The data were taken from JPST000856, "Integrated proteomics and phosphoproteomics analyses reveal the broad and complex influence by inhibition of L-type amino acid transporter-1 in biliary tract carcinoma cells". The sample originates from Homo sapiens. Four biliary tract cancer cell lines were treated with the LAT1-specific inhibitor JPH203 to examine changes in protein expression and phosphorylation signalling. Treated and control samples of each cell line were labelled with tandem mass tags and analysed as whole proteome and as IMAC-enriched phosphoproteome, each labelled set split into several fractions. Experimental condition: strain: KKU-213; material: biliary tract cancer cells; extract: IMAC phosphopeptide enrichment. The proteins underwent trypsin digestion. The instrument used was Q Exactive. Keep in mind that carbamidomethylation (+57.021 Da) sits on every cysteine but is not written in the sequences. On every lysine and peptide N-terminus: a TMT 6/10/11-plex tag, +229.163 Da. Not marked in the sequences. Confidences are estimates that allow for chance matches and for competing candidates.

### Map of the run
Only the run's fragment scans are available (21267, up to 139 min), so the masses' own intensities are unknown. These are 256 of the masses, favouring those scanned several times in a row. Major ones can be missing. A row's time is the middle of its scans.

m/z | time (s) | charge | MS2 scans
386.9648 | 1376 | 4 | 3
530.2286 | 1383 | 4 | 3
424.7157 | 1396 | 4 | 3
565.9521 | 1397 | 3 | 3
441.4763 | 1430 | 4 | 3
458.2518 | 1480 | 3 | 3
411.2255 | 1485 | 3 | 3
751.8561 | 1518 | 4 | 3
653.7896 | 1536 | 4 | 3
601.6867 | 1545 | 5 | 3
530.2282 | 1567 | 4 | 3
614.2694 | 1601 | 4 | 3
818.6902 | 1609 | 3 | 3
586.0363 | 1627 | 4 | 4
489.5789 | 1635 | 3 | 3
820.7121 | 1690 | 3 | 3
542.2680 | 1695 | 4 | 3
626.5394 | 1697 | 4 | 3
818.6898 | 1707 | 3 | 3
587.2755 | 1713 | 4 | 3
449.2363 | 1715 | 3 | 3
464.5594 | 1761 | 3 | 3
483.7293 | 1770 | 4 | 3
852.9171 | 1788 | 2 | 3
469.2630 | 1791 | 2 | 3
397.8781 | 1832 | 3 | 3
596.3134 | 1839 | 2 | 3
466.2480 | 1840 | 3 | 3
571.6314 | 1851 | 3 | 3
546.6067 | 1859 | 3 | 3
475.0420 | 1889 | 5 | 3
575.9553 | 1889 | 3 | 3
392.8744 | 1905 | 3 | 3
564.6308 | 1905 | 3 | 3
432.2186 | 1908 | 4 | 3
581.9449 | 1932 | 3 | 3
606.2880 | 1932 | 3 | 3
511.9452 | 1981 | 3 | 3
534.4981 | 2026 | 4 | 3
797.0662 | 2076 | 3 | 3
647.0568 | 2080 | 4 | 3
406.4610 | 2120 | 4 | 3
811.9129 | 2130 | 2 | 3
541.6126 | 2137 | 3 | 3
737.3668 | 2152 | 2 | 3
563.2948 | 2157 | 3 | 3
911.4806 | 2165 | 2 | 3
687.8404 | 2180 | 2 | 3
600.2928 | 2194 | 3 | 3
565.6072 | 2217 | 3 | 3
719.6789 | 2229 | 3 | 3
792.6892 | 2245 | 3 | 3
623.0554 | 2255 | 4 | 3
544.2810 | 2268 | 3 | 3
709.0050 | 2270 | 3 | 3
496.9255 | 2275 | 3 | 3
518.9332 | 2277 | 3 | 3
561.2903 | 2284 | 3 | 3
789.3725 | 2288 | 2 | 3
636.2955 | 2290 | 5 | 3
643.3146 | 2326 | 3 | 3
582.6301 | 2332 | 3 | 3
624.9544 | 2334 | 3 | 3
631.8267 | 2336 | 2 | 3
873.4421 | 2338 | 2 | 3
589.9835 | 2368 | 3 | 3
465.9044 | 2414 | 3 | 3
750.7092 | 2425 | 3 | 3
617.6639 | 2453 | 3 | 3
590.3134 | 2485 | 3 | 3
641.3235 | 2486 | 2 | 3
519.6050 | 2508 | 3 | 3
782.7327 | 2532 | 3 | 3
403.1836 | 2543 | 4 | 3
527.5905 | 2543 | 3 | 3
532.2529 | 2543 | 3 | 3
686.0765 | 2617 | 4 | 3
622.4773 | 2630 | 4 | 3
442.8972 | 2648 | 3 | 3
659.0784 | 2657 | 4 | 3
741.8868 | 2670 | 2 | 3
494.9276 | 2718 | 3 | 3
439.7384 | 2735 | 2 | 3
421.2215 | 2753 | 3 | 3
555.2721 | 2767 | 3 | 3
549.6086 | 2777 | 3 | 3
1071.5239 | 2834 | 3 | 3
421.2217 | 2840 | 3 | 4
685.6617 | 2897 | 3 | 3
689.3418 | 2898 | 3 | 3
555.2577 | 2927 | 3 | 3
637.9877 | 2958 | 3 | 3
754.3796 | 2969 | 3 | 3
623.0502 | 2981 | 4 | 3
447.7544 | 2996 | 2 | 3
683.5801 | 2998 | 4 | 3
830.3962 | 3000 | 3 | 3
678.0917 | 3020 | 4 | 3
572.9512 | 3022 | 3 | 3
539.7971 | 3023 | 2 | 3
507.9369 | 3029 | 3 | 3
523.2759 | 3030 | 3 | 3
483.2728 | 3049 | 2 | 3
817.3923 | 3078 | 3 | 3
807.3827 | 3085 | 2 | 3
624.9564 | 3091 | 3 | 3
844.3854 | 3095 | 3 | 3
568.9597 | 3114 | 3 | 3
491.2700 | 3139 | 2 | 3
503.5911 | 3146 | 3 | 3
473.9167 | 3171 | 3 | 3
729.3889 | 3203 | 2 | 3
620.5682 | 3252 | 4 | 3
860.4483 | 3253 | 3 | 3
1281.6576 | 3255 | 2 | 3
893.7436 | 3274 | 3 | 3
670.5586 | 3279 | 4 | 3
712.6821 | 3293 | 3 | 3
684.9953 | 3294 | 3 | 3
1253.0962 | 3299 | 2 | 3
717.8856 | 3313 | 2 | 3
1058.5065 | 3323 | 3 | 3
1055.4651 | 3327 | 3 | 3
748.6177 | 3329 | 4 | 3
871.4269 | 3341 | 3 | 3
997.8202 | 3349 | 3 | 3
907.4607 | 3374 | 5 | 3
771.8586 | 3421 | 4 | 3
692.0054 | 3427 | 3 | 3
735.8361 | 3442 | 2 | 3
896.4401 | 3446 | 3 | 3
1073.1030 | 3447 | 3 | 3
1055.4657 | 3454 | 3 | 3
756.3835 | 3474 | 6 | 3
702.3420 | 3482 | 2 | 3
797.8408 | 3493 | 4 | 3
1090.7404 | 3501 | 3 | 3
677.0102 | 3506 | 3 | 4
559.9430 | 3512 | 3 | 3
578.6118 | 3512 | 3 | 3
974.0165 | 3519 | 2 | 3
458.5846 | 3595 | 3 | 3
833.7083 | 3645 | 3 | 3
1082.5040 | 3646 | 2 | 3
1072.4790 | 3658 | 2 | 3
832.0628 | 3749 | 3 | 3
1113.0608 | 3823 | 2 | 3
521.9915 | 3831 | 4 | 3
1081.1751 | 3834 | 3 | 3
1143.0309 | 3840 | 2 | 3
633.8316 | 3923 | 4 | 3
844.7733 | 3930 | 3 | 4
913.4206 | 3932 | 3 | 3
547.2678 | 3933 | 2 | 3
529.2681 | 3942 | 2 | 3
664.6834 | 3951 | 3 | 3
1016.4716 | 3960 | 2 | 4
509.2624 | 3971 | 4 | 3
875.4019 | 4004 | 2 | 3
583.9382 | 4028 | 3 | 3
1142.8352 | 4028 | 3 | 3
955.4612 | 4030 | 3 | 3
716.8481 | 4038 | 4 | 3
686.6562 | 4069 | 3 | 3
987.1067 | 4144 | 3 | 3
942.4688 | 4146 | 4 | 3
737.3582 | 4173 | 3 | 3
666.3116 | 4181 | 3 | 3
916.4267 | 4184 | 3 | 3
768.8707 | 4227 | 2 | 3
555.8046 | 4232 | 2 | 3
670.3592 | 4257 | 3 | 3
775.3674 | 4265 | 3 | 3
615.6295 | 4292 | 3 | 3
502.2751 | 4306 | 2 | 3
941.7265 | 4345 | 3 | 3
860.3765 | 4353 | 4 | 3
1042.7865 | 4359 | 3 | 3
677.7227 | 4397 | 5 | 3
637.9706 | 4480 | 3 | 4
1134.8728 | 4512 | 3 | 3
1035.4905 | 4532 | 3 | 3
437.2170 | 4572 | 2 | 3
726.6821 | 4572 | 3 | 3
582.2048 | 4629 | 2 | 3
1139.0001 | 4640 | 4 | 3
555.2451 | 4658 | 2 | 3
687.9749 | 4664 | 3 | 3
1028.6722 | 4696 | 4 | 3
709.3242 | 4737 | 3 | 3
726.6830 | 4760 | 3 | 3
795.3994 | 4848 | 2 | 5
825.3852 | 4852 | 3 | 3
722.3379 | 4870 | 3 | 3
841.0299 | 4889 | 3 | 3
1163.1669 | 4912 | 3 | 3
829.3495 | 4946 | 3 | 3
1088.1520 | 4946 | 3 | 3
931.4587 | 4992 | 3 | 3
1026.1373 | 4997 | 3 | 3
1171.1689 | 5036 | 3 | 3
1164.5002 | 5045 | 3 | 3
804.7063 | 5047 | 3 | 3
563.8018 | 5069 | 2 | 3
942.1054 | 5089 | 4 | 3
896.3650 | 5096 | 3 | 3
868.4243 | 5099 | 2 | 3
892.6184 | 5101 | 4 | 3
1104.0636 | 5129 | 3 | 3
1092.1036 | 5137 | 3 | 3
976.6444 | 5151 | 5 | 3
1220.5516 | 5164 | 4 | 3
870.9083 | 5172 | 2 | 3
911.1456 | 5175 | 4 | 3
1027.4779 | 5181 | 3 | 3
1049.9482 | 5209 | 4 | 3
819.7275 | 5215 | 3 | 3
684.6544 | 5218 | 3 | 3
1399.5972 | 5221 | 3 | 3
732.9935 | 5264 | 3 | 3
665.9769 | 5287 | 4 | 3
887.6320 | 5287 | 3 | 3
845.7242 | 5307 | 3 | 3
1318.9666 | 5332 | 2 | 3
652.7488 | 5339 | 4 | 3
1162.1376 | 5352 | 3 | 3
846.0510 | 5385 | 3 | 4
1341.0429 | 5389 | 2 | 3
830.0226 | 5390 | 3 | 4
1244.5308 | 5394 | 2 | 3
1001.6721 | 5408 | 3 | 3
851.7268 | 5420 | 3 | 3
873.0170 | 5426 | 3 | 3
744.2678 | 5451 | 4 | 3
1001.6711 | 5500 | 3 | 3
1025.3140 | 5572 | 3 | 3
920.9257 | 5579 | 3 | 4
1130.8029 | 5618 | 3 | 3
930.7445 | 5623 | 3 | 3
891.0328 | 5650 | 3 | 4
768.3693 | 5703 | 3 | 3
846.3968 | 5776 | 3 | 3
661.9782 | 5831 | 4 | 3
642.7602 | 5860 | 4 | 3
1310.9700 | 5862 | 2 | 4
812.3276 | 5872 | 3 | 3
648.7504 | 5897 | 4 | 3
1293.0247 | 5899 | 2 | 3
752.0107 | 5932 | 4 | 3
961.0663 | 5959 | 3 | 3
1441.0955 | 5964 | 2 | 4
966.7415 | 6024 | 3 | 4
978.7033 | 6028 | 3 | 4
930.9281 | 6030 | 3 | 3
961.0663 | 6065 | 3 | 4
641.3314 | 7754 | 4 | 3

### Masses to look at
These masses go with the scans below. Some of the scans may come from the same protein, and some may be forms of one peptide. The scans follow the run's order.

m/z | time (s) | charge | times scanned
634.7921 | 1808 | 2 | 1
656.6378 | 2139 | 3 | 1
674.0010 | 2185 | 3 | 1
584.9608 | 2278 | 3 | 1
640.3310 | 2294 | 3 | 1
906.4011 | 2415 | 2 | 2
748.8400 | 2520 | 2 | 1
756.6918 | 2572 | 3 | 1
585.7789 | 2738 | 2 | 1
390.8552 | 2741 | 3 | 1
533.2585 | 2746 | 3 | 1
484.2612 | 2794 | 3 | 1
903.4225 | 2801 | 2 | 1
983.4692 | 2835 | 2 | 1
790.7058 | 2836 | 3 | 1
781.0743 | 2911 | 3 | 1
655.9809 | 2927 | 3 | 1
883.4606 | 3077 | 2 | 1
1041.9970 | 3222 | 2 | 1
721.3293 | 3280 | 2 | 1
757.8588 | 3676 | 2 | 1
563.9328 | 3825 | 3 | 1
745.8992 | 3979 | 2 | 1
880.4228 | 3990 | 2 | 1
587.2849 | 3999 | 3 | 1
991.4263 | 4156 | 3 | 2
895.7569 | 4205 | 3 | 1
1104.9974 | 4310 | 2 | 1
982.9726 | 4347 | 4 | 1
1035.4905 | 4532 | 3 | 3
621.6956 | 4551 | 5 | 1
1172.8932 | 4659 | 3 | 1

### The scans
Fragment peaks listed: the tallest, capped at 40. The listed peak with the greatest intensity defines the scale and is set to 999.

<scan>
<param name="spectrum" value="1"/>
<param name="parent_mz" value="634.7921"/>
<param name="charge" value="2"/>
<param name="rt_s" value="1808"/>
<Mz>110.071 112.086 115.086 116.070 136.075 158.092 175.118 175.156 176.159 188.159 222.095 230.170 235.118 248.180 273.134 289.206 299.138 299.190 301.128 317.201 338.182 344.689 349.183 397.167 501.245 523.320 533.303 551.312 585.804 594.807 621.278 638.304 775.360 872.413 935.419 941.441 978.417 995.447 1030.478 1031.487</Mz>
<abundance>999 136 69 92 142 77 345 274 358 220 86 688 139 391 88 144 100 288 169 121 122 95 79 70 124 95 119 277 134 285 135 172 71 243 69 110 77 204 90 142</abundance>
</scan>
Sequence: S[Phospho]PHHYYR
Chance of being right: 99%
Source protein: Actin-binding LIM protein 3 (ABLIM3, O94929)
Matched peaks:
y1	175.12
y2	338.18
y3	501.25
y4	638.30
y5	775.36
y6	872.41
b1	397.17
y1-NH3	158.09
y4-NH3	621.28
b3-H3PO4	533.30
precursor-H3PO4^2+	585.80
immonium H	110.07
immonium R-NH3	112.09
immonium Y	136.08
tag ion	230.17

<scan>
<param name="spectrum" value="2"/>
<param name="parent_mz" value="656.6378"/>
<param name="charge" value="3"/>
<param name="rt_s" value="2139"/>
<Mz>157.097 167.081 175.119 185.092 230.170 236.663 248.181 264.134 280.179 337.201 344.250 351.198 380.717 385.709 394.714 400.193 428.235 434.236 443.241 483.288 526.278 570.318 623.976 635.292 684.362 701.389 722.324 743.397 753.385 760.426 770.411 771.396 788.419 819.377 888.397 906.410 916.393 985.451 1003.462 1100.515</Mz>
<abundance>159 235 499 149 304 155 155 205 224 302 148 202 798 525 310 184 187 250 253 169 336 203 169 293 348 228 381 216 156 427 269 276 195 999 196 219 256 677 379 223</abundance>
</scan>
Sequence: RNSNS[Phospho]PPSPSSMNQR
Chance of being right: 90%
Other contenders: RNSNSPPS[Phospho]PSSMNQR (5%)
Too few site-determining ions to place the modification firmly.
Source protein: Interferon regulatory factor 2-binding protein 2 (IRF2BP2, Q7Z5L9)
Matched peaks for the first candidate:
y1	175.12
y5	635.29
y6	722.32
y7	819.38
y8	906.41
y9	1003.46
y10	1100.52
b4	701.39
b4^2+	351.20
y3-NH3	400.19
y8-H2O	888.40
y9-H2O	985.45
b2-NH3	483.29
b3-NH3	570.32
b4-NH3	684.36
b5-H3PO4	770.41
b5-H3PO4^2+	385.71
b6-H3PO4^2+	434.24
b8-H3PO4^2+	526.28
precursor-H3PO4^3+	623.98
internal PS-CO	157.10
internal PS-H2O	167.08
internal PS	185.09
tag ion	230.17

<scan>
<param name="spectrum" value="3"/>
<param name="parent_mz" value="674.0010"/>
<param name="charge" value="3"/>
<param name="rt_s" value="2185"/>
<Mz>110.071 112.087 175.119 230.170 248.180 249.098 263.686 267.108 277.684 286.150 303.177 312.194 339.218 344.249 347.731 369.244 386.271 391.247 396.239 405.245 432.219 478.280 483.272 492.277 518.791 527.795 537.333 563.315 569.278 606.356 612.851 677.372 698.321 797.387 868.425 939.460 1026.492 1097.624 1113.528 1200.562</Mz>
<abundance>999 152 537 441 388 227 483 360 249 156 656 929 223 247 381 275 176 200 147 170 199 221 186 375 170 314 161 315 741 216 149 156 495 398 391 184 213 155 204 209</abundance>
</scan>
Sequence: RPAS[Phospho]VSSSAAVEHEQR
Chance of being right: 99%
Source protein: Interferon regulatory factor 2-binding protein 2 (IRF2BP2, Q7Z5L9)
Matched peaks:
y1	175.12
y2	303.18
y3	432.22
y4	569.28
y5	698.32
y6	797.39
y7	868.43
y8	939.46
y9	1026.49
y10	1113.53
y11	1200.56
b1	386.27
b3^2+	277.68
y2-NH3	286.15
b3-NH3	537.33
b4-H3PO4^2+	312.19
b6-H3PO4^2+	405.25
b8-H3PO4^2+	492.28
b9-H3PO4^2+	527.80
b10-H3PO4^2+	563.32
b11-H3PO4^2+	612.85
b12-H3PO4^2+	677.37
internal EH-H2O	249.10
internal EH	267.11
immonium H	110.07
immonium R-NH3	112.09
tag ion	230.17

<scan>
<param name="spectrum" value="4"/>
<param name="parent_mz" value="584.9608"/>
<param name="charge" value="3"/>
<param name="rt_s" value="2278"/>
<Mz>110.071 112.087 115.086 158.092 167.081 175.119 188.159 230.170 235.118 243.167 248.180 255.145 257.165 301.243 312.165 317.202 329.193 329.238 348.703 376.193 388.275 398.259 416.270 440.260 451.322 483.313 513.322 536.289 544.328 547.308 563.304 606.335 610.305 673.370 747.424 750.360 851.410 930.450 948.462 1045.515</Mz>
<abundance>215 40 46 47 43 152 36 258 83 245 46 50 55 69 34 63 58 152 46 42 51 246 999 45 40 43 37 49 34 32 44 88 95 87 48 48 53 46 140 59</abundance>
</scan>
Sequence: VSPPPPTAS[Phospho]PHSNR
Chance of being right: 98%
Source protein: Interferon regulatory factor 2-binding protein 2 (IRF2BP2, Q7Z5L9)
Matched peaks:
y1	175.12
y3	376.19
y5	610.31
b1	329.24
b2	416.27
b3	513.32
y1-NH3	158.09
y7-H3PO4	750.36
y8-H3PO4	851.41
y9-H3PO4	948.46
y10-H3PO4	1045.52
b2-H2O	398.26
a1	301.24
a2	388.28
internal PH	235.12
immonium H	110.07
immonium R-NH3	112.09
tag ion	230.17

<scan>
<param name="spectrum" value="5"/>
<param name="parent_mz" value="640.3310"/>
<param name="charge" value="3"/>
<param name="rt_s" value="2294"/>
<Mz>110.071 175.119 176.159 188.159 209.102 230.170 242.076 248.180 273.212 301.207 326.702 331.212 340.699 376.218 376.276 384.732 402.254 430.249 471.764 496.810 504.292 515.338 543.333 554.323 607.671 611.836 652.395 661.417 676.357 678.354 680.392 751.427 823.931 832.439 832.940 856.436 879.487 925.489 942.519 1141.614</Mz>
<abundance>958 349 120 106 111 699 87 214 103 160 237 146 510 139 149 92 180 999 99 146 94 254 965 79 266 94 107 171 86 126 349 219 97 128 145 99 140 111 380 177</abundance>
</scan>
Sequence: AEIHAQPS[Phospho]DKER
Chance of being right: 99%
Source protein: Isoform Alpha-6X1A of Integrin alpha-6 (ITGA6, P23229-2) (or a close relative)
Matched peaks:
y1	175.12
y3	661.42
y3^2+	331.21
b1	301.21
b2	430.25
b3	543.33
b4	680.39
b4^2+	340.70
b5	751.43
b5^2+	376.22
b6	879.49
y6-H3PO4	942.52
y6-H3PO4^2+	471.76
y8-H3PO4	1141.61
a1	273.21
a2	402.25
a3	515.34
a4	652.40
precursor-H3PO4^3+	607.67
internal HA	209.10
immonium H	110.07
tag ion	230.17

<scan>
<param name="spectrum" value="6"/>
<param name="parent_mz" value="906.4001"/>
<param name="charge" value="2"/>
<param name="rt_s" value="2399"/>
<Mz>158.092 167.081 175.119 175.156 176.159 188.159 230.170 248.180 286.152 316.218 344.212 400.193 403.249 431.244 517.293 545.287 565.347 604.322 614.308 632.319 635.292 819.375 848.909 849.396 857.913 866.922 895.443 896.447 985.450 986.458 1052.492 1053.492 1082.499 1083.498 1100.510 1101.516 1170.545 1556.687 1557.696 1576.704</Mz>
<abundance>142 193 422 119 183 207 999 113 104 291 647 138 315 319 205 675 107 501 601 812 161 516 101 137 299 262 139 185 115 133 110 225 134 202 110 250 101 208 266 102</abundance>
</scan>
Relative to scan 2, the neutral mass is about 156.11 Da lighter. The peaks in common include that scan's y1, y5 and y7. Shifted by that mass: that scan's b4 to 545.29 (b3 here).
Sequence: NSNSPPS[Phospho]PSSMNQR
Chance of being right: 95%
Source protein: Interferon regulatory factor 2-binding protein 2 (IRF2BP2, Q7Z5L9)
Matched peaks:
y1	175.12
y5	635.29
y7	819.38
b1	344.21
b2	431.24
b3	545.29
b4	632.32
y1-NH3	158.09
y2-NH3	286.15
y3-NH3	400.19
y9-H3PO4	985.45
y10-H3PO4	1082.50
b4-H2O	614.31
b7-H3PO4	895.44
a1	316.22
a2	403.25
a3	517.29
a4	604.32
tag ion	230.17
y9-H3PO4 13C	986.46

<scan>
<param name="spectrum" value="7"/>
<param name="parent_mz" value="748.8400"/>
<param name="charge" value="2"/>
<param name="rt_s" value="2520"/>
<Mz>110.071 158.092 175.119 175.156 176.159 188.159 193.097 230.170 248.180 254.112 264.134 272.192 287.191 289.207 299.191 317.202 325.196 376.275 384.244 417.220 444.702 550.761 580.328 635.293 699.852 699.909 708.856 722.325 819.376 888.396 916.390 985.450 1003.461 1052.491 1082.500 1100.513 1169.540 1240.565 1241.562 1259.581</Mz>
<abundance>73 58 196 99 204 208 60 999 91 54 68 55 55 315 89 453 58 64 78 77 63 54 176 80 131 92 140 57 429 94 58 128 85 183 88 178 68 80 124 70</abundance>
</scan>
Against scan 6, the neutral mass is about 315.12 Da lighter. The peaks in common include that scan's y1, y5 and y7. Shifted by that mass: that scan's b4 to 317.20 (b1 here).
Sequence: SPPS[Phospho]PSSMNQR
Chance of being right: 70%
Other contenders: S[Phospho]PPSPSSMNQR (25%)
Too few site-determining ions to place the modification firmly.
Source protein: Interferon regulatory factor 2-binding protein 2 (IRF2BP2, Q7Z5L9)
Matched peaks for the first candidate:
y1	175.12
y3	417.22
y5	635.29
y6	722.33
y7	819.38
b1	317.20
y1-NH3	158.09
y8-H3PO4	888.40
y8-H3PO4^2+	444.70
y9-H3PO4	985.45
y10-H3PO4	1082.50
b4-H3PO4	580.33
a1	289.21
precursor-H3PO4^2+	699.85
tag ion	230.17

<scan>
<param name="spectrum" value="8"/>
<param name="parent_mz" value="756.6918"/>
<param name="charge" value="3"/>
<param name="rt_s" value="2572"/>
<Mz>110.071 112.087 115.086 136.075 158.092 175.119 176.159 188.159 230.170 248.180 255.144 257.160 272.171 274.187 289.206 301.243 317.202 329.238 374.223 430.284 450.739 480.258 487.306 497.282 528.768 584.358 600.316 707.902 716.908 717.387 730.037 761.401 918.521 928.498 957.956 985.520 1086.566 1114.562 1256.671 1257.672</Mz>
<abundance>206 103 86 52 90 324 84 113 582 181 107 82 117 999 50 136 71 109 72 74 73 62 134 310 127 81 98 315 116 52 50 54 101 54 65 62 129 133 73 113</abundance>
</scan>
Sequence: SGPESGRSS[Phospho]PYHSQLDVR
Chance of being right: 75%
Other contenders: SGPESGRS[Phospho]SPYHSQLDVR (10%)
Too few site-determining ions to place the modification firmly.
Source protein: Actin-binding LIM protein 3 (ABLIM3, O94929)
Matched peaks for the first candidate:
y1	175.12
y2	274.19
y6	717.39
y9	1114.56
b1	317.20
b2	374.22
b4	600.32
b7^2+	450.74
y1-NH3	158.09
y2-NH3	257.16
b9-H3PO4^2+	528.77
a1	289.21
immonium H	110.07
immonium R-NH3	112.09
immonium Y	136.08
tag ion	230.17

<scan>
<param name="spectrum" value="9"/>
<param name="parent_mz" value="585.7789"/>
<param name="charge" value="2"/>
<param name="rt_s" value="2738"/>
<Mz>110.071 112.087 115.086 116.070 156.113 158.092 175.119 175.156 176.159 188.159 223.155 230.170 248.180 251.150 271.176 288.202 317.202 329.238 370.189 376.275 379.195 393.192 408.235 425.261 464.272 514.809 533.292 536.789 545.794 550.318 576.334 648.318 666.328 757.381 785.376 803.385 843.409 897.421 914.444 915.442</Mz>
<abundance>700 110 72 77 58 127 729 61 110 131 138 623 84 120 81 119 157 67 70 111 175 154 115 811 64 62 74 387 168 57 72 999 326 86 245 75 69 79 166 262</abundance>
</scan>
Sequence: SFS[Phospho]DHIR
Chance of being right: 99%
Source protein: Isoform 6 of Rho GTPase-activating protein 7 (DLC1, Q96QB1-6)
Matched peaks:
y1	175.12
y2	288.20
y3	425.26
b1	317.20
b2	464.27
y1-NH3	158.09
y2-NH3	271.18
y3-NH3	408.24
b3-H3PO4	533.29
b4-H3PO4	648.32
b5-H3PO4	785.38
b5-H3PO4^2+	393.19
precursor-H3PO4^2+	536.79
internal HI-CO	223.16
internal HI	251.15
immonium H	110.07
immonium R-NH3	112.09
tag ion	230.17

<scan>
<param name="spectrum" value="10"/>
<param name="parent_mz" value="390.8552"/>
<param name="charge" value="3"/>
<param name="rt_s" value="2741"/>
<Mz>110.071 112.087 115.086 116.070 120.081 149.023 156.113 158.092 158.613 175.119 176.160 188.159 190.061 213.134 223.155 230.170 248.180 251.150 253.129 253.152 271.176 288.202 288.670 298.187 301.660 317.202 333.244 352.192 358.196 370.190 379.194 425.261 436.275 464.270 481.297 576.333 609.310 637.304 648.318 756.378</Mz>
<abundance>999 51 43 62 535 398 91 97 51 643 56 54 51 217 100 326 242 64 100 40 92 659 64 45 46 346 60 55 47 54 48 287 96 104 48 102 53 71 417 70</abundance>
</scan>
The same neutral mass as scan 9, in a different charge state and at about the same time. The peaks in common include that scan's b1, b2, y1, y2 and y3.
Sequence: SFS[Phospho]DHIR
Chance of being right: 99%
Source protein: Isoform 6 of Rho GTPase-activating protein 7 (DLC1, Q96QB1-6)
Matched peaks:
y1	175.12
y2	288.20
y3	425.26
y3^2+	213.13
b1	317.20
b2	464.27
y1-NH3	158.09
y2-NH3	271.18
y5-H3PO4	609.31
y6-H3PO4	756.38
b4-H3PO4	648.32
a2	436.28
precursor-H3PO4^3+	358.20
internal HI-CO	223.16
internal HI	251.15
immonium H	110.07
immonium R-NH3	112.09
immonium F	120.08
tag ion	230.17

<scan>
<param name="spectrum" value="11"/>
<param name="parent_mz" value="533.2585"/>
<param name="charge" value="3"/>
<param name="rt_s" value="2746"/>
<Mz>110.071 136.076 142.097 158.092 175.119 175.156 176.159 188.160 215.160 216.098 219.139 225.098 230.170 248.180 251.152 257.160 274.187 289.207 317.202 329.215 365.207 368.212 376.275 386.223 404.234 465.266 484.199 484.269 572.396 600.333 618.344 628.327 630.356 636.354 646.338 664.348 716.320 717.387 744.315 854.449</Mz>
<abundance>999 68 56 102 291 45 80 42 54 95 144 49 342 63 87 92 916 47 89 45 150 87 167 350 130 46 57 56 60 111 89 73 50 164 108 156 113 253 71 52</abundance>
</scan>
Sequence: SS[Phospho]PYHSQLDVR
Chance of being right: 85%
Other contenders: SSPY[Phospho]HSQLDVR (10%)
Too few site-determining ions to place the modification firmly.
Source protein: Actin-binding LIM protein 3 (ABLIM3, O94929)
Matched peaks for the first candidate:
y1	175.12
y2	274.19
y5	630.36
y6	717.39
y7	854.45
b1	317.20
b2	484.20
b4	744.32
y1-NH3	158.09
y2-NH3	257.16
b2-H3PO4	386.22
b4-H3PO4	646.34
a1	289.21
a4	716.32
internal SQ	216.10
internal HS	225.10
immonium H	110.07
immonium Y	136.08
tag ion	230.17

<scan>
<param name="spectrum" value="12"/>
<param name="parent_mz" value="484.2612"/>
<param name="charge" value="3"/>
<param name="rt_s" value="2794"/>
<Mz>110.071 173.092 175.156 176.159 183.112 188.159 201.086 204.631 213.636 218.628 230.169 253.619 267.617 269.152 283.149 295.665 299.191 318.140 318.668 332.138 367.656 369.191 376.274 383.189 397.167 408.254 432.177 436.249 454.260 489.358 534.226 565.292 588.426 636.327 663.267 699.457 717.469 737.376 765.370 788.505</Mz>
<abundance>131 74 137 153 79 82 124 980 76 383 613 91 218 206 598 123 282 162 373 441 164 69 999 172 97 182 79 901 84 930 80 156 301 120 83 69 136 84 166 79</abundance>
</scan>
Sequence: S[Phospho]HEAEVLK
Chance of being right: 99%
Source protein: Stathmin (STMN1, P16949)
Matched peaks:
y1	376.27
y2	489.36
y3	588.43
y4	717.47
y5	788.51
b1	397.17
b2	534.23
b2^2+	267.62
b3	663.27
b3^2+	332.14
b4^2+	367.66
b5^2+	432.18
y4-H2O	699.46
b2-H3PO4	436.25
b2-H3PO4^2+	218.63
b3-H3PO4	565.29
b3-H3PO4^2+	283.15
b4-H3PO4	636.33
b4-H3PO4^2+	318.67
b5-H3PO4	765.37
b5-H3PO4^2+	383.19
internal EA-CO	173.09
internal EA	201.09
immonium H	110.07
tag ion	230.17

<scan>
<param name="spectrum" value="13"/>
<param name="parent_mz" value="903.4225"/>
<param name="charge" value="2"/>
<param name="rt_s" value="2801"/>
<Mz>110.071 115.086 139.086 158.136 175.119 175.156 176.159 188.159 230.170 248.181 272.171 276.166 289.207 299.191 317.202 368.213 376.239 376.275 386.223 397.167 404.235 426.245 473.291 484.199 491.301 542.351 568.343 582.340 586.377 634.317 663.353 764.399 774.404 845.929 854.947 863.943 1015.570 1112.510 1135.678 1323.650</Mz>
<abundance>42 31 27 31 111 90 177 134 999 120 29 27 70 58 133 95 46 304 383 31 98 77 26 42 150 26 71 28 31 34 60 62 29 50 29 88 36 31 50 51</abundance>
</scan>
Sequence: SS[Phospho]PICSTTGDDK
Chance of being right: 50%
Other contenders: SSPICS[Phospho]TTGDDK (25%); SSPICST[Phospho]TGDDK (15%); S[Phospho]SPICSTTGDDK (10%)
Too few site-determining ions to place the modification firmly.
Source protein: A-kinase anchor protein 13 (AKAP13, Q12802)
Matched peaks for the first candidate:
y1	376.28
y2	491.30
y4	663.35
y5	764.40
y8	1112.51
b1	317.20
b2	484.20
y2-H2O	473.29
b2-H3PO4	386.22
a1	289.21
tag ion	230.17

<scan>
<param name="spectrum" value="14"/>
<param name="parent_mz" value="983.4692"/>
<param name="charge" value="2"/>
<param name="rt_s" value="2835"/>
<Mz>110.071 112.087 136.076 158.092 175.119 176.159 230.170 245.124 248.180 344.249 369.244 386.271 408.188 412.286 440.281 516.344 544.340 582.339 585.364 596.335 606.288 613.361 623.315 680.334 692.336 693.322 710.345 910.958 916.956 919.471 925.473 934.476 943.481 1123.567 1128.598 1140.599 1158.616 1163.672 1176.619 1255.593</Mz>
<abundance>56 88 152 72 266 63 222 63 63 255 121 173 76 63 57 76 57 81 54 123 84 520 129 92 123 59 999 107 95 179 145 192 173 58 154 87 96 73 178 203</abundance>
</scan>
Sequence: RASS[Phospho]PGYIDSPTYSR
Chance of being right: 90%
Source protein: Actin-binding LIM protein 3 (ABLIM3, O94929)
Matched peaks:
y1	175.12
y5	623.32
y6	710.35
y11	1255.59
b1	386.27
b3	544.34
y1-NH3	158.09
y2-NH3	245.12
y3-NH3	408.19
y5-NH3	606.29
y6-H2O	692.34
b2-NH3	440.28
b4-H3PO4	613.36
b4-H2O	693.32
b9-H3PO4	1158.62
a3	516.34
precursor-H3PO4^2+	934.48
immonium R-NH3	112.09
immonium Y	136.08
tag ion	230.17

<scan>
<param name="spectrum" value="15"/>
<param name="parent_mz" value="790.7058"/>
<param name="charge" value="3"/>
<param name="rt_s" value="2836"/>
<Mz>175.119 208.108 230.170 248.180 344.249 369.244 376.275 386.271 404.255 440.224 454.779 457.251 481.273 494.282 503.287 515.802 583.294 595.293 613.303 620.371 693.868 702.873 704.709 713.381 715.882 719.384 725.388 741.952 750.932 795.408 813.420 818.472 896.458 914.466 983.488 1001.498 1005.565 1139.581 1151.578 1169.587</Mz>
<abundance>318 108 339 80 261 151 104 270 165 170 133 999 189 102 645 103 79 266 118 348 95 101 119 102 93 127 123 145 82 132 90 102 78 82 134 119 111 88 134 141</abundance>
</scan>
Sequence: RPPGPTTS[Phospho]PASTSLSS[Phospho]PGQR
Chance of being right: 75%
Other contenders: RPPGPTTS[Phospho]PASTSLS[Phospho]SPGQR (5%)
Too few site-determining ions to place the modification firmly.
Source protein: 1-phosphatidylinositol 4,5-bisphosphate phosphodiesterase beta-3 (PLCB3, Q01970)
Matched peaks for the first candidate:
y1	175.12
y4	457.25
b1	386.27
y4-NH3	440.22
y6-H3PO4	613.30
y8-H3PO4	813.42
y9-H3PO4	914.47
y10-H3PO4	1001.50
y12-H3PO4	1169.59
b4-NH3	620.37
b6-NH3	818.47
b8-H3PO4	1005.57
b8-H3PO4^2+	503.29
tag ion	230.17

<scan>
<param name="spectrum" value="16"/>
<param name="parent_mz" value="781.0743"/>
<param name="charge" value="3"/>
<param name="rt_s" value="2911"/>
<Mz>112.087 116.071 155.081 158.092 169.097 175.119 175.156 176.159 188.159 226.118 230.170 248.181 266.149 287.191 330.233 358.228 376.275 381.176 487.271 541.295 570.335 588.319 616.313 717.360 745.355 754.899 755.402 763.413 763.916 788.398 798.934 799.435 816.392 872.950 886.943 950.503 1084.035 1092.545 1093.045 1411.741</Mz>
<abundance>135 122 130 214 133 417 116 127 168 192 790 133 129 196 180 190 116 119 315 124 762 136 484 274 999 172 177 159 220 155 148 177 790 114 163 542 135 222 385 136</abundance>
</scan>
Sequence: GAEEEAPPAGPRPGPEPAGLGR
Chance of being right: 90%
Source protein: Protein unc-93 homolog B1 (UNC93B1, Q9H1C4)
Matched peaks:
y1	175.12
y6	570.34
y10	950.50
y16^2+	763.41
y17^2+	798.93
b1	287.19
b2	358.23
b3	487.27
b4	616.31
b5	745.36
b6	816.39
y1-NH3	158.09
y15-NH3	1411.74
y16-NH3^2+	754.90
a2	330.23
a4	588.32
a5	717.36
a6	788.40
internal GP	155.08
internal AP	169.10
internal PAG	226.12
internal APP	266.15
internal PGPE	381.18
immonium R-NH3	112.09
tag ion	230.17
y16-NH3^2+ 13C	755.40
y16^2+ 13C	763.92
y17^2+ 13C	799.44

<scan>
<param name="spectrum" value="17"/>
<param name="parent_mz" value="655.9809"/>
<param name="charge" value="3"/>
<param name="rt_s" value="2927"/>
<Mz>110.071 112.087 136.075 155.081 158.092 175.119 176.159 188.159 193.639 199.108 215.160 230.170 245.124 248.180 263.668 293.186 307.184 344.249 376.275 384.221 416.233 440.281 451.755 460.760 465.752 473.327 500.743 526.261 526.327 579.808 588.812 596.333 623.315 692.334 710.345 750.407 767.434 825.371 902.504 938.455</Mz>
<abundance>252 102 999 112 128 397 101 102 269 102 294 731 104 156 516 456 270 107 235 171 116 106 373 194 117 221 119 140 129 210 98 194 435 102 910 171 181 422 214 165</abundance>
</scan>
The same neutral mass as scan 14, at another charge, but 2 min later. A modification may sit on another residue here, which would move the fragments between the two sites. The peaks in common include scan 14's y1, y5 and y6.
Sequence: RAS[Phospho]SPGYIDSPTYSR
Chance of being right: 90%
Other contenders: RASS[Phospho]PGYIDSPTYSR (10%)
Too few site-determining ions to place the modification firmly.
Source protein: Actin-binding LIM protein 3 (ABLIM3, O94929)
Matched peaks for the first candidate:
y1	175.12
y4	526.26
y5	623.32
y6	710.35
y7	825.37
y8	938.46
b1^2+	193.64
y1-NH3	158.09
y2-NH3	245.12
y6-H2O	692.33
b2-NH3	440.28
b3-H3PO4	526.33
b3-H3PO4^2+	263.67
b4-H3PO4^2+	307.18
b6-H3PO4	767.43
b6-H3PO4^2+	384.22
b7-H3PO4^2+	465.75
b9-H3PO4^2+	579.81
internal PG	155.08
internal PT	199.11
immonium R-NH3	112.09
immonium Y	136.08
tag ion	230.17

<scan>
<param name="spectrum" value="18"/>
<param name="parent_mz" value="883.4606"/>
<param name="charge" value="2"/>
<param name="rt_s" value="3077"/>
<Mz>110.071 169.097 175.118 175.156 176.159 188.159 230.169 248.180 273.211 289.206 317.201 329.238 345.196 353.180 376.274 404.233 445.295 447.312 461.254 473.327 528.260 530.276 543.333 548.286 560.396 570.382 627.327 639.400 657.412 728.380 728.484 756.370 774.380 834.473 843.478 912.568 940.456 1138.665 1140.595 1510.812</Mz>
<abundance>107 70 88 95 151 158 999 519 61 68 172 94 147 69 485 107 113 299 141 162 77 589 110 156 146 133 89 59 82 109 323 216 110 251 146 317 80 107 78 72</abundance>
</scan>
Sequence: SSGS[Phospho]PEPSPAIAK
Chance of being right: 90%
Other contenders: SSGSPEPS[Phospho]PAIAK (5%)
Too few site-determining ions to place the modification firmly.
Source protein: DDB1- and CUL4-associated factor 15 (DCAF15, Q66K64)
Matched peaks for the first candidate:
y1	376.27
y2	447.31
y3	560.40
y5	728.48
y7	912.57
y9	1138.67
b1	317.20
b2	404.23
b3	461.25
b4-H3PO4	530.28
b5-H3PO4	627.33
b6-H3PO4	756.37
b8-H3PO4	940.46
a1	289.21
precursor-H3PO4^2+	834.47
internal PA	169.10
internal PSPA	353.18
tag ion	230.17

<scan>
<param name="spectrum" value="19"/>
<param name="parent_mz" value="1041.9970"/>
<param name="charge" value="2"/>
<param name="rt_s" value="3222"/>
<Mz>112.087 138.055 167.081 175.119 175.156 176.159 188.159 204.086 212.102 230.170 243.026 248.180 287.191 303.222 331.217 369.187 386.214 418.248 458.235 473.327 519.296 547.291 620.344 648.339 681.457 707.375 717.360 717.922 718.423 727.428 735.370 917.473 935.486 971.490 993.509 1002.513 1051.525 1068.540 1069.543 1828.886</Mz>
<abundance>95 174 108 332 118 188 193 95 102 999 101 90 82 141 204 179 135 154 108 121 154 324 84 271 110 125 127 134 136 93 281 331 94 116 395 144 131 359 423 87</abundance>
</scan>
Sequence: TSETSIS[Phospho]PPGSSIGSPNR
Chance of being right: 98%
Source protein: Actin-binding LIM protein 3 (ABLIM3, O94929)
Matched peaks:
y1	175.12
y3	386.21
y10	971.49
y11	1068.54
b1	331.22
b2	418.25
b3	547.29
b4	648.34
b5	735.37
y3-NH3	369.19
b5-H2O	717.36
b7-H3PO4	917.47
a1	303.22
a3	519.30
a4	620.34
a5	707.38
internal PN	212.10
immonium R-NH3	112.09
tag ion	230.17
y11 13C	1069.54

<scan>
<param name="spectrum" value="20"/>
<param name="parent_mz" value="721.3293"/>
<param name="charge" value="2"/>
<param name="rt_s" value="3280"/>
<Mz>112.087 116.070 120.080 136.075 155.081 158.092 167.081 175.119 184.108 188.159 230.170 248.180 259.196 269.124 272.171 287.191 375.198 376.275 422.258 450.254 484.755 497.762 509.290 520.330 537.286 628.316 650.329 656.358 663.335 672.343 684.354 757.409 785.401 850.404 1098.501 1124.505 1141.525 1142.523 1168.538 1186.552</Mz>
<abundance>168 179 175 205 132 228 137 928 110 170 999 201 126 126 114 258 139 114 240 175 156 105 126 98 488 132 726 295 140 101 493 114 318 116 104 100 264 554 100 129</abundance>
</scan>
Sequence: GYSFTTT[Phospho]AER
Chance of being right: 70%
Other contenders: GYSFTT[Phospho]TAER (25%)
Too few site-determining ions to place the modification firmly.
Source protein: Actin, cytoplasmic 2 (ACTG1, P63261) (or a close relative)
Matched peaks for the first candidate:
y1	175.12
y3	375.20
b1	287.19
b2	450.25
b3	537.29
b4	684.35
b5	785.40
y1-NH3	158.09
a1	259.20
a2	422.26
a3	509.29
a4	656.36
a5	757.41
precursor-H3PO4^2+	672.34
immonium R-NH3	112.09
immonium F	120.08
immonium Y	136.08
tag ion	230.17

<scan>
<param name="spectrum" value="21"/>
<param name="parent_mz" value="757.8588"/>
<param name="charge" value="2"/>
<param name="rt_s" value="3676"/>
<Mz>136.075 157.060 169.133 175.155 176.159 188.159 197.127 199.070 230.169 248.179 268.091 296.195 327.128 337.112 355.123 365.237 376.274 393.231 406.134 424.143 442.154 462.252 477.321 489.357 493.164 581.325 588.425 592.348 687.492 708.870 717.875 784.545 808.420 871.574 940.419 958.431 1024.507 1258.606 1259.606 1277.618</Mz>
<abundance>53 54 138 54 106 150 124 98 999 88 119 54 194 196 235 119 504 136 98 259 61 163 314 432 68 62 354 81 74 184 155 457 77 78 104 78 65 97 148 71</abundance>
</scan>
Sequence: YS[Phospho]FSEDTK
Chance of being right: 90%
Source protein: Sorbin and SH3 domain-containing protein 1 (SORBS1, Q9BX66)
Matched peaks:
y1	376.27
y2	477.32
y3	592.35
y5	808.42
b1	393.23
y7-H3PO4	1024.51
b2-H3PO4	462.25
b6-H3PO4	940.42
a1	365.24
precursor-H3PO4^2+	708.87
immonium Y	136.08
tag ion	230.17

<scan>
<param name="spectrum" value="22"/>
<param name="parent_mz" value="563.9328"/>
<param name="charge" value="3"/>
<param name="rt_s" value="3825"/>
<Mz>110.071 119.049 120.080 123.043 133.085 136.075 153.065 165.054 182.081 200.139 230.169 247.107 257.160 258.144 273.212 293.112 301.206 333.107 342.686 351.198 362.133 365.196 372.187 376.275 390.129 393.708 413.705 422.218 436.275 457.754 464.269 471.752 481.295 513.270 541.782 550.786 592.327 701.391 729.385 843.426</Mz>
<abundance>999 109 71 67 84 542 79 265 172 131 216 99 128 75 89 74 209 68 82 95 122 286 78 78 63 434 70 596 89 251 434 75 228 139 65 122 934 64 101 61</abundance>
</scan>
Sequence: AYQHGGVT[Phospho]GLSQY
Chance of being right: 60%
Other contenders: AYQHGGVTGLS[Phospho]QY (35%)
Too few site-determining ions to place the modification firmly.
Source protein: Regulator of nonsense transcripts 1 (UPF1, Q92900)
Matched peaks for the first candidate:
y1	182.08
b1	301.21
b2	464.27
b3	592.33
b4	729.39
b4^2+	365.20
b5^2+	393.71
b6	843.43
b6^2+	422.22
b7^2+	471.75
y2-NH3	293.11
b6-NH3^2+	413.71
b8-H3PO4^2+	513.27
b9-H3PO4^2+	541.78
a1	273.21
a2	436.28
a4	701.39
internal GLS	258.14
immonium H	110.07
immonium Y	136.08
tag ion	230.17

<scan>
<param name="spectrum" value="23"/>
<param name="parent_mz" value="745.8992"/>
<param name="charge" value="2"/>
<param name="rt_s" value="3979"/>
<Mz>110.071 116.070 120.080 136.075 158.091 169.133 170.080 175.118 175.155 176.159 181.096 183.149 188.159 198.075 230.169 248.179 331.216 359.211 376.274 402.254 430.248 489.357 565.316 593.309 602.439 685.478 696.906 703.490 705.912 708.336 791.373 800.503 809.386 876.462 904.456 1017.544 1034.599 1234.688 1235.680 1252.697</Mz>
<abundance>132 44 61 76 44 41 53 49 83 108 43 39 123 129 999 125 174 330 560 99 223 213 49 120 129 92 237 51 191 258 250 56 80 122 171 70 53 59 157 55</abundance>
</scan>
Sequence: EAYDT[Phospho]LIK
Chance of being right: 99%
Source protein: Tumor necrosis factor receptor superfamily member 6 (FAS, P25445)
Matched peaks:
y1	376.27
y2	489.36
y3	602.44
b1	359.21
b2	430.25
b3	593.31
b4	708.34
y4-H3PO4	685.48
y5-H3PO4	800.50
y7-H3PO4	1034.60
b5-H3PO4	791.37
b6-H3PO4	904.46
b7-H3PO4	1017.54
a1	331.22
a2	402.25
a3	565.32
precursor-H3PO4^2+	696.91
immonium Y	136.08
tag ion	230.17

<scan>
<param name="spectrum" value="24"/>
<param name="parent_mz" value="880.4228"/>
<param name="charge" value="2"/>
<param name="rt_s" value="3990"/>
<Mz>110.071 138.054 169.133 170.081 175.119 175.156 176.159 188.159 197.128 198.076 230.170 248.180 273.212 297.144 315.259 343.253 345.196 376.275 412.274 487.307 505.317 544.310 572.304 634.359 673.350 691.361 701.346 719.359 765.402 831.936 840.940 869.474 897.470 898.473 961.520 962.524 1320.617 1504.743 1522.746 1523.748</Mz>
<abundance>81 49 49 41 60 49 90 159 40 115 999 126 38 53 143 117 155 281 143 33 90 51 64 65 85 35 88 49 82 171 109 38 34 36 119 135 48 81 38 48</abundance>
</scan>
Sequence: LS[Phospho]CEPVMEEK
Chance of being right: 99%
Source protein: Cdc42 effector protein 3 (CDC42EP3, Q9UKI2)
Matched peaks:
y1	376.28
y2	505.32
y3	634.36
y4	765.40
y6	961.52
b1	343.25
y2-H2O	487.31
b2-H3PO4	412.27
b3-H3PO4	572.30
b4-H3PO4	701.35
b6-H3PO4	897.47
a1	315.26
tag ion	230.17
b6-H3PO4 13C	898.47
y6 13C	962.52

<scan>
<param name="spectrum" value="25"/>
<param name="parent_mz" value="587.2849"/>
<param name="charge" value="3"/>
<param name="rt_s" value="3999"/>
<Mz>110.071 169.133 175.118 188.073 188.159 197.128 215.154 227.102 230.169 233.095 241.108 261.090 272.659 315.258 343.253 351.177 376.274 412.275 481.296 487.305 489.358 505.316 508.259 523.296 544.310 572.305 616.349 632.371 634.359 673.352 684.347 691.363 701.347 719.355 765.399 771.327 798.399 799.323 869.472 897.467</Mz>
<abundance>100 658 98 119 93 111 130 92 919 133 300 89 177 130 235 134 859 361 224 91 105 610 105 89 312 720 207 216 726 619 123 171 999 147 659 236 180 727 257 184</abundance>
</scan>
The same neutral mass as scan 24, at another charge and at about the same time. The peaks in common include scan 24's b1, y1, y2, y3 and y4.
Sequence: LS[Phospho]CEPVMEEK
Chance of being right: 99%
Source protein: Cdc42 effector protein 3 (CDC42EP3, Q9UKI2)
Matched peaks:
y1	376.27
y2	505.32
y3	634.36
y4	765.40
b1	343.25
b4	799.32
y2-H2O	487.31
y3-H2O	616.35
b2-H3PO4	412.28
b3-H3PO4	572.31
b4-H3PO4	701.35
b5-H3PO4	798.40
b6-H3PO4	897.47
a1	315.26
a4	771.33
internal PV-CO	169.13
internal PV	197.13
internal EP	227.10
internal ME-CO	233.10
internal ME	261.09
tag ion	230.17

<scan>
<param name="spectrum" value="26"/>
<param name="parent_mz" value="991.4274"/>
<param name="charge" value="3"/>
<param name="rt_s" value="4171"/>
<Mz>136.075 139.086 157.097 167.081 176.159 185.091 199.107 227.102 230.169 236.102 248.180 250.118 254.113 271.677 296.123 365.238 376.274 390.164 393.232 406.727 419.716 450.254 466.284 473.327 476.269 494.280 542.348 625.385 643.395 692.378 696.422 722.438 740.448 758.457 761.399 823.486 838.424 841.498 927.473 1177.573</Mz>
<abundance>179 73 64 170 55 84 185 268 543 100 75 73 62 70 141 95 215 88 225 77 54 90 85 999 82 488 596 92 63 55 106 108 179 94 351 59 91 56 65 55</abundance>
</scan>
Sequence: YTPTSPS[Phospho]Y[Phospho]SPSSPEYTPTS[Phospho]PK
Chance of being right: 80%
Source protein: DNA-directed RNA polymerase II subunit RPB1 (POLR2A, P24928), if the peptide is right
Matched peaks:
y1	376.27
y2	473.33
y5	838.42
y5^2+	419.72
b1	393.23
b2	494.28
b4	692.38
y3-H3PO4	542.35
y3-H3PO4^2+	271.68
y4-H3PO4	643.40
y5-H3PO4	740.45
y6-H3PO4	841.50
b2-H2O	476.27
b5-H2O	761.40
a1	365.24
a2	466.28
internal SP-CO	157.10
internal SP-H2O	167.08
internal SP	185.09
internal TP	199.11
internal PE	227.10
internal PEY	390.16
immonium Y	136.08
tag ion	230.17

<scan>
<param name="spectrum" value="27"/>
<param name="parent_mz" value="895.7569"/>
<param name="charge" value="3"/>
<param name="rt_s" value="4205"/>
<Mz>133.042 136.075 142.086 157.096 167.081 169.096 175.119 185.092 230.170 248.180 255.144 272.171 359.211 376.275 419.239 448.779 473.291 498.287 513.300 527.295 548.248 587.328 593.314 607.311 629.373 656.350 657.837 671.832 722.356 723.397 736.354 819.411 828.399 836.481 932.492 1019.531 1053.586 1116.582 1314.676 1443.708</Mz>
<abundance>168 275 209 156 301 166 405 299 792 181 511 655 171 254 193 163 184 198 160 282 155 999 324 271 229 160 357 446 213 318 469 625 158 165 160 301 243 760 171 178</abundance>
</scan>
Sequence: ERPQLAECEEPSIYS[Phospho]PAFPR
Chance of being right: 99%
Source protein: Membrane-associated phosphatidylinositol transfer protein 1 (PITPNM1, O00562)
Matched peaks:
y1	175.12
y2	272.17
y3	419.24
y5	587.33
b1	359.21
b7	1053.59
b7^2+	527.30
b8^2+	607.31
b9^2+	671.83
b10^2+	736.35
b12^2+	828.40
y2-NH3	255.14
y6-H3PO4	656.35
y7-H3PO4	819.41
y8-H3PO4	932.49
y9-H3PO4	1019.53
y10-H3PO4	1116.58
b2-NH3	498.29
b4-NH3	723.40
b5-NH3	836.48
internal PS-CO	157.10
internal PS-H2O	167.08
internal PA	169.10
internal PS	185.09
immonium C(cam)	133.04
immonium Y	136.08
tag ion	230.17

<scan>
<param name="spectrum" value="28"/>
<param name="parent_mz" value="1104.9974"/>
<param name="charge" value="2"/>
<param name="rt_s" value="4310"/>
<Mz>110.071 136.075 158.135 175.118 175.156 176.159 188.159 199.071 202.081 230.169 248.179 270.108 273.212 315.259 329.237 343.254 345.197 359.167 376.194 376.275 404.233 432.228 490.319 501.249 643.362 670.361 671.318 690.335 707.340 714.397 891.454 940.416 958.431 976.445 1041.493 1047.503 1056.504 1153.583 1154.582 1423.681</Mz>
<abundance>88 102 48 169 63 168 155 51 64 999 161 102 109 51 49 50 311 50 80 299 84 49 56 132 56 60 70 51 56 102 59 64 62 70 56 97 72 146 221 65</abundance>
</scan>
Sequence: DSS[Phospho]TSPGDYVLSVSENSR
Chance of being right: 35%
Other contenders: DSSTS[Phospho]PGDYVLSVSENSR (25%); DSST[Phospho]SPGDYVLSVSENSR (15%); DSSTSPGDY[Phospho]VLSVSENSR (15%)
Too few site-determining ions to place the modification firmly.
Source protein: Adapter molecule crk (CRK, P46108)
Matched peaks for the first candidate:
y1	175.12
y3	376.19
y8	891.45
y10	1153.58
b1	345.20
b2	432.23
y3-NH3	359.17
b3-H3PO4	501.25
b8-H3PO4	958.43
a2	404.23
internal PGD	270.11
immonium Y	136.08
tag ion	230.17

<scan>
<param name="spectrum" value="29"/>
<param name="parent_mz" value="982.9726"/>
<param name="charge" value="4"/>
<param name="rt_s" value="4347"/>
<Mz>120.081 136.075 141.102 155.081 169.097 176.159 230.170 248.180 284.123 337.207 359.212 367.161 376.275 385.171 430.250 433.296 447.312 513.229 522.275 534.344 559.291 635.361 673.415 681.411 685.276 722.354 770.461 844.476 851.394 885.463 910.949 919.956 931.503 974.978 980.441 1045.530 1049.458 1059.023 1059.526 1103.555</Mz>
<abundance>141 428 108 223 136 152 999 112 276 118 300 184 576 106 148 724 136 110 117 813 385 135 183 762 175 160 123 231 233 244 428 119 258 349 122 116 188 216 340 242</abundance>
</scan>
Sequence: EAEYEES[Phospho]VAKEDQPAVPGETQGDSYFTGK
Chance of being right: 98%
Source protein: WD repeat-containing protein 3 (WDR3, Q9UNX4)
Matched peaks:
y1	376.28
y2	433.30
y3	534.34
y4	681.41
y5	844.48
y6	931.50
y8	1103.56
b1	359.21
b2	430.25
b3	559.29
b4	722.35
b5	851.39
b6	980.44
b7-H3PO4	1049.46
b12-H3PO4^2+	910.95
b13-H3PO4^2+	974.98
b15-H3PO4^2+	1059.02
internal PA-CO	141.10
internal PG	155.08
internal PA	169.10
internal PGE	284.12
internal PGET	385.17
internal PGETQ	513.23
immonium F	120.08
immonium Y	136.08
tag ion	230.17
b15-H3PO4^2+ 13C	1059.53

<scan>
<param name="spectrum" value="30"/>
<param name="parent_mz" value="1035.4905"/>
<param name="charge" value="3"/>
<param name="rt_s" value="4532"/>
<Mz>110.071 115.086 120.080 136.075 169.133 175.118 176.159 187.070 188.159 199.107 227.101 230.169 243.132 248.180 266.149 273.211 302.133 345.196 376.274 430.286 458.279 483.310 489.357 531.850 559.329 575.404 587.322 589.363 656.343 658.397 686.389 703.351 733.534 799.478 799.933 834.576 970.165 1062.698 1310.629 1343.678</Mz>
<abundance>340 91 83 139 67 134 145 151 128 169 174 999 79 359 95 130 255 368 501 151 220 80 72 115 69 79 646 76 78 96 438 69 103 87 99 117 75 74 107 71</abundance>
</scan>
Sequence: DIEVLS[Phospho]EDT[Phospho]DYEEDEVTKK
Chance of being right: 85%
Other contenders: DIEVLS[Phospho]EDTDY[Phospho]EEDEVTKK (10%)
Too few site-determining ions to place the modification firmly.
Source protein: AT-rich interactive domain-containing protein 4B (ARID4B, Q4LE39)
Matched peaks for the first candidate:
y1	376.27
y2	733.53
y3	834.58
y5	1062.70
y5^2+	531.85
y6^2+	589.36
y9^2+	799.93
b1	345.20
b2	458.28
b3	587.32
b4	686.39
b5	799.48
a2	430.29
a3	559.33
a4	658.40
internal IE	243.13
immonium Y	136.08
tag ion	230.17

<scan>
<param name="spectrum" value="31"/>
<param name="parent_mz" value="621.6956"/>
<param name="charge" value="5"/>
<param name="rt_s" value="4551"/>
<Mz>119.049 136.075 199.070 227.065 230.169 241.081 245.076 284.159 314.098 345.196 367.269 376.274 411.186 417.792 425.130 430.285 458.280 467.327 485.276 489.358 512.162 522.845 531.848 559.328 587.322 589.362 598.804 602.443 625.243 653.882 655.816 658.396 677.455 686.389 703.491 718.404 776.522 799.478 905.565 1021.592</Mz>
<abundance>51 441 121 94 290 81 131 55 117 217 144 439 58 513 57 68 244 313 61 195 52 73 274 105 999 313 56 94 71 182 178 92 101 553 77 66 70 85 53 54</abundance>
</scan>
Same neutral mass as scan 30, in a different charge state and at about the same time. Shared peaks include that scan's b1, b2, b3, b4, b5, y1, y5^2+ and y6^2+.
Sequence: DIEVLS[Phospho]EDT[Phospho]DYEEDEVTKK
Chance of being right: 70%
Other contenders: DIEVLS[Phospho]EDTDY[Phospho]EEDEVTKK (20%); DIEVLSEDT[Phospho]DY[Phospho]EEDEVTKK (10%)
Too few site-determining ions to place the modification firmly.
Source protein: AT-rich interactive domain-containing protein 4B (ARID4B, Q4LE39)
Matched peaks for the first candidate:
y1	376.27
y2^2+	367.27
y3^2+	417.79
y4^2+	467.33
y5^2+	531.85
y6^2+	589.36
y7^2+	653.88
y8^2+	718.40
b1	345.20
b2	458.28
b3	587.32
b4	686.39
b5	799.48
y5-H2O^2+	522.85
a2	430.29
a3	559.33
a4	658.40
internal ED-H2O	227.07
internal ED	245.08
immonium Y	136.08
tag ion	230.17

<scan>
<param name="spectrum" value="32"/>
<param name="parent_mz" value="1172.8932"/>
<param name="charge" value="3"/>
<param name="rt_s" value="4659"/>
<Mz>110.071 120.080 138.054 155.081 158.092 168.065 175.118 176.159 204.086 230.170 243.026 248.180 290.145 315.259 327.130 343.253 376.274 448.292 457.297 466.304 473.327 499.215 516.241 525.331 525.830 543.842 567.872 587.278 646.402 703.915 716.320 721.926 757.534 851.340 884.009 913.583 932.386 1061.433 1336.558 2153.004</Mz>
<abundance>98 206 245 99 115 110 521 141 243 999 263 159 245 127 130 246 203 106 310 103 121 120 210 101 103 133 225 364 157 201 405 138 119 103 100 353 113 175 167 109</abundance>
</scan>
Sequence: IKGSS[Phospho]PGIQDTLEAEDGAFETDEAPEDR selected as M+1
Chance of being right: 70%
Other contenders: IKGS[Phospho]SPGIQDTLEAEDGAFETDEAPEDR selected as M+1 (15%)
Too few site-determining ions to place the modification firmly.
Source protein: WD repeat-containing protein 3 (WDR3, Q9UNX4)
Matched peaks for the first candidate:
y1	175.12
y2	290.15
y4	516.24
y5	587.28
y6	716.32
y8	932.39
y9	1061.43
y12	1336.56
b1	343.25
b3	757.53
y1-NH3	158.09
y4-NH3	499.22
b5-H3PO4	913.58
b5-H3PO4^2+	457.30
b13-H3PO4^2+	884.01
a1	315.26
internal PG	155.08
immonium F	120.08
tag ion	230.17

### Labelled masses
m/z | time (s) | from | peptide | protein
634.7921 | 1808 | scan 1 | S[Phospho]PHHYYR | ABLIM3
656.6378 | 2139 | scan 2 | RNSNS[Phospho]PPSPSSMNQR (site uncertain) | IRF2BP2
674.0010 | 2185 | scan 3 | RPAS[Phospho]VSSSAAVEHEQR | IRF2BP2
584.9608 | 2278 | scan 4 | VSPPPPTAS[Phospho]PHSNR | IRF2BP2
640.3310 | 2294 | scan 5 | AEIHAQPS[Phospho]DKER | ITGA6 (or a close relative)
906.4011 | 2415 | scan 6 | NSNSPPS[Phospho]PSSMNQR | IRF2BP2
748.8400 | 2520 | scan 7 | SPPS[Phospho]PSSMNQR (site uncertain) | IRF2BP2
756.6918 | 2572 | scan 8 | SGPESGRSS[Phospho]PYHSQLDVR (site uncertain) | ABLIM3
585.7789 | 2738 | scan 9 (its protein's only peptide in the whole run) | SFS[Phospho]DHIR | DLC1 (rests on one peptide)
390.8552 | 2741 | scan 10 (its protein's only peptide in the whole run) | SFS[Phospho]DHIR | DLC1 (rests on one peptide)
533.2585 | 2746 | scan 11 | SS[Phospho]PYHSQLDVR (site uncertain) | ABLIM3
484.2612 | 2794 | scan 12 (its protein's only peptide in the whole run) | S[Phospho]HEAEVLK | STMN1 (rests on one peptide)
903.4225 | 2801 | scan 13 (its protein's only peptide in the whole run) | SS[Phospho]PICSTTGDDK (site uncertain) | AKAP13 (rests on one peptide)
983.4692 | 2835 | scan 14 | RASS[Phospho]PGYIDSPTYSR | ABLIM3
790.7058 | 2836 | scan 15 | RPPGPTTS[Phospho]PASTSLSS[Phospho]PGQR (site uncertain) | PLCB3
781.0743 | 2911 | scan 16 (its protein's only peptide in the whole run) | GAEEEAPPAGPRPGPEPAGLGR | UNC93B1 (rests on one peptide)
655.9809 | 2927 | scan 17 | RAS[Phospho]SPGYIDSPTYSR (site uncertain) | ABLIM3
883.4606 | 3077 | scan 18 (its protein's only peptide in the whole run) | SSGS[Phospho]PEPSPAIAK (site uncertain) | DCAF15 (rests on one peptide)
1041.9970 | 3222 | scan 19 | TSETSIS[Phospho]PPGSSIGSPNR | ABLIM3
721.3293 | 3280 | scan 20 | GYSFTTT[Phospho]AER (site uncertain) | ACTG1 (or a close relative)
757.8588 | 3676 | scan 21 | YS[Phospho]FSEDTK | SORBS1
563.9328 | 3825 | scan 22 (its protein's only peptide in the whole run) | AYQHGGVT[Phospho]GLSQY (site uncertain) | UPF1 (rests on one peptide)
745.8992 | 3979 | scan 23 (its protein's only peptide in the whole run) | EAYDT[Phospho]LIK | FAS (rests on one peptide)
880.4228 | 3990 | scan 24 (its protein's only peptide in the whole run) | LS[Phospho]CEPVMEEK | CDC42EP3 (rests on one peptide)
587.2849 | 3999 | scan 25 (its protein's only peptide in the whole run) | LS[Phospho]CEPVMEEK | CDC42EP3 (rests on one peptide)
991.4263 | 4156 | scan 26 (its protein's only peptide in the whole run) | YTPTSPS[Phospho]Y[Phospho]SPSSPEYTPTS[Phospho]PK (uncertain) | POLR2A, if the peptide is right (rests on one peptide)
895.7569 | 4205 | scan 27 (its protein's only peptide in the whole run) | ERPQLAECEEPSIYS[Phospho]PAFPR | PITPNM1 (rests on one peptide)
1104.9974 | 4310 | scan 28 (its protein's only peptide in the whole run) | DSS[Phospho]TSPGDYVLSVSENSR (site uncertain) | CRK (rests on one peptide)
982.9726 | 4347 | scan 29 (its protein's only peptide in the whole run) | EAEYEES[Phospho]VAKEDQPAVPGETQGDSYFTGK | WDR3 (rests on one peptide)
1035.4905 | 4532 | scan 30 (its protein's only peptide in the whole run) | DIEVLS[Phospho]EDT[Phospho]DYEEDEVTKK (site uncertain) | ARID4B (rests on one peptide)
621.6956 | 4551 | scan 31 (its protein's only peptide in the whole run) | DIEVLS[Phospho]EDT[Phospho]DYEEDEVTKK (site uncertain) | ARID4B (rests on one peptide)
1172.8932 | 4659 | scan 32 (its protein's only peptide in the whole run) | IKGSS[Phospho]PGIQDTLEAEDGAFETDEAPEDR selected as M+1 (site uncertain) | WDR3 (rests on one peptide)

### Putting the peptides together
- Scans 1, 8, 11, 14, 17 and 19: 5 peptides of Actin-binding LIM protein 3 (ABLIM3, O94929). These scans cover residues 276-293, 370-384 and 394-418 of its 683 residues.
- Scans 2, 3, 4, 6 and 7: 5 peptides of Interferon regulatory factor 2-binding protein 2 (IRF2BP2, Q7Z5L9). These scans cover residues 237-252, 398-411 and 453-467 of its 587 residues.
- Scans 29 and 32: 2 peptides of WD repeat-containing protein 3 (WDR3, Q9UNX4). These scans cover residues 237-264 and 720-748 of its 943 residues.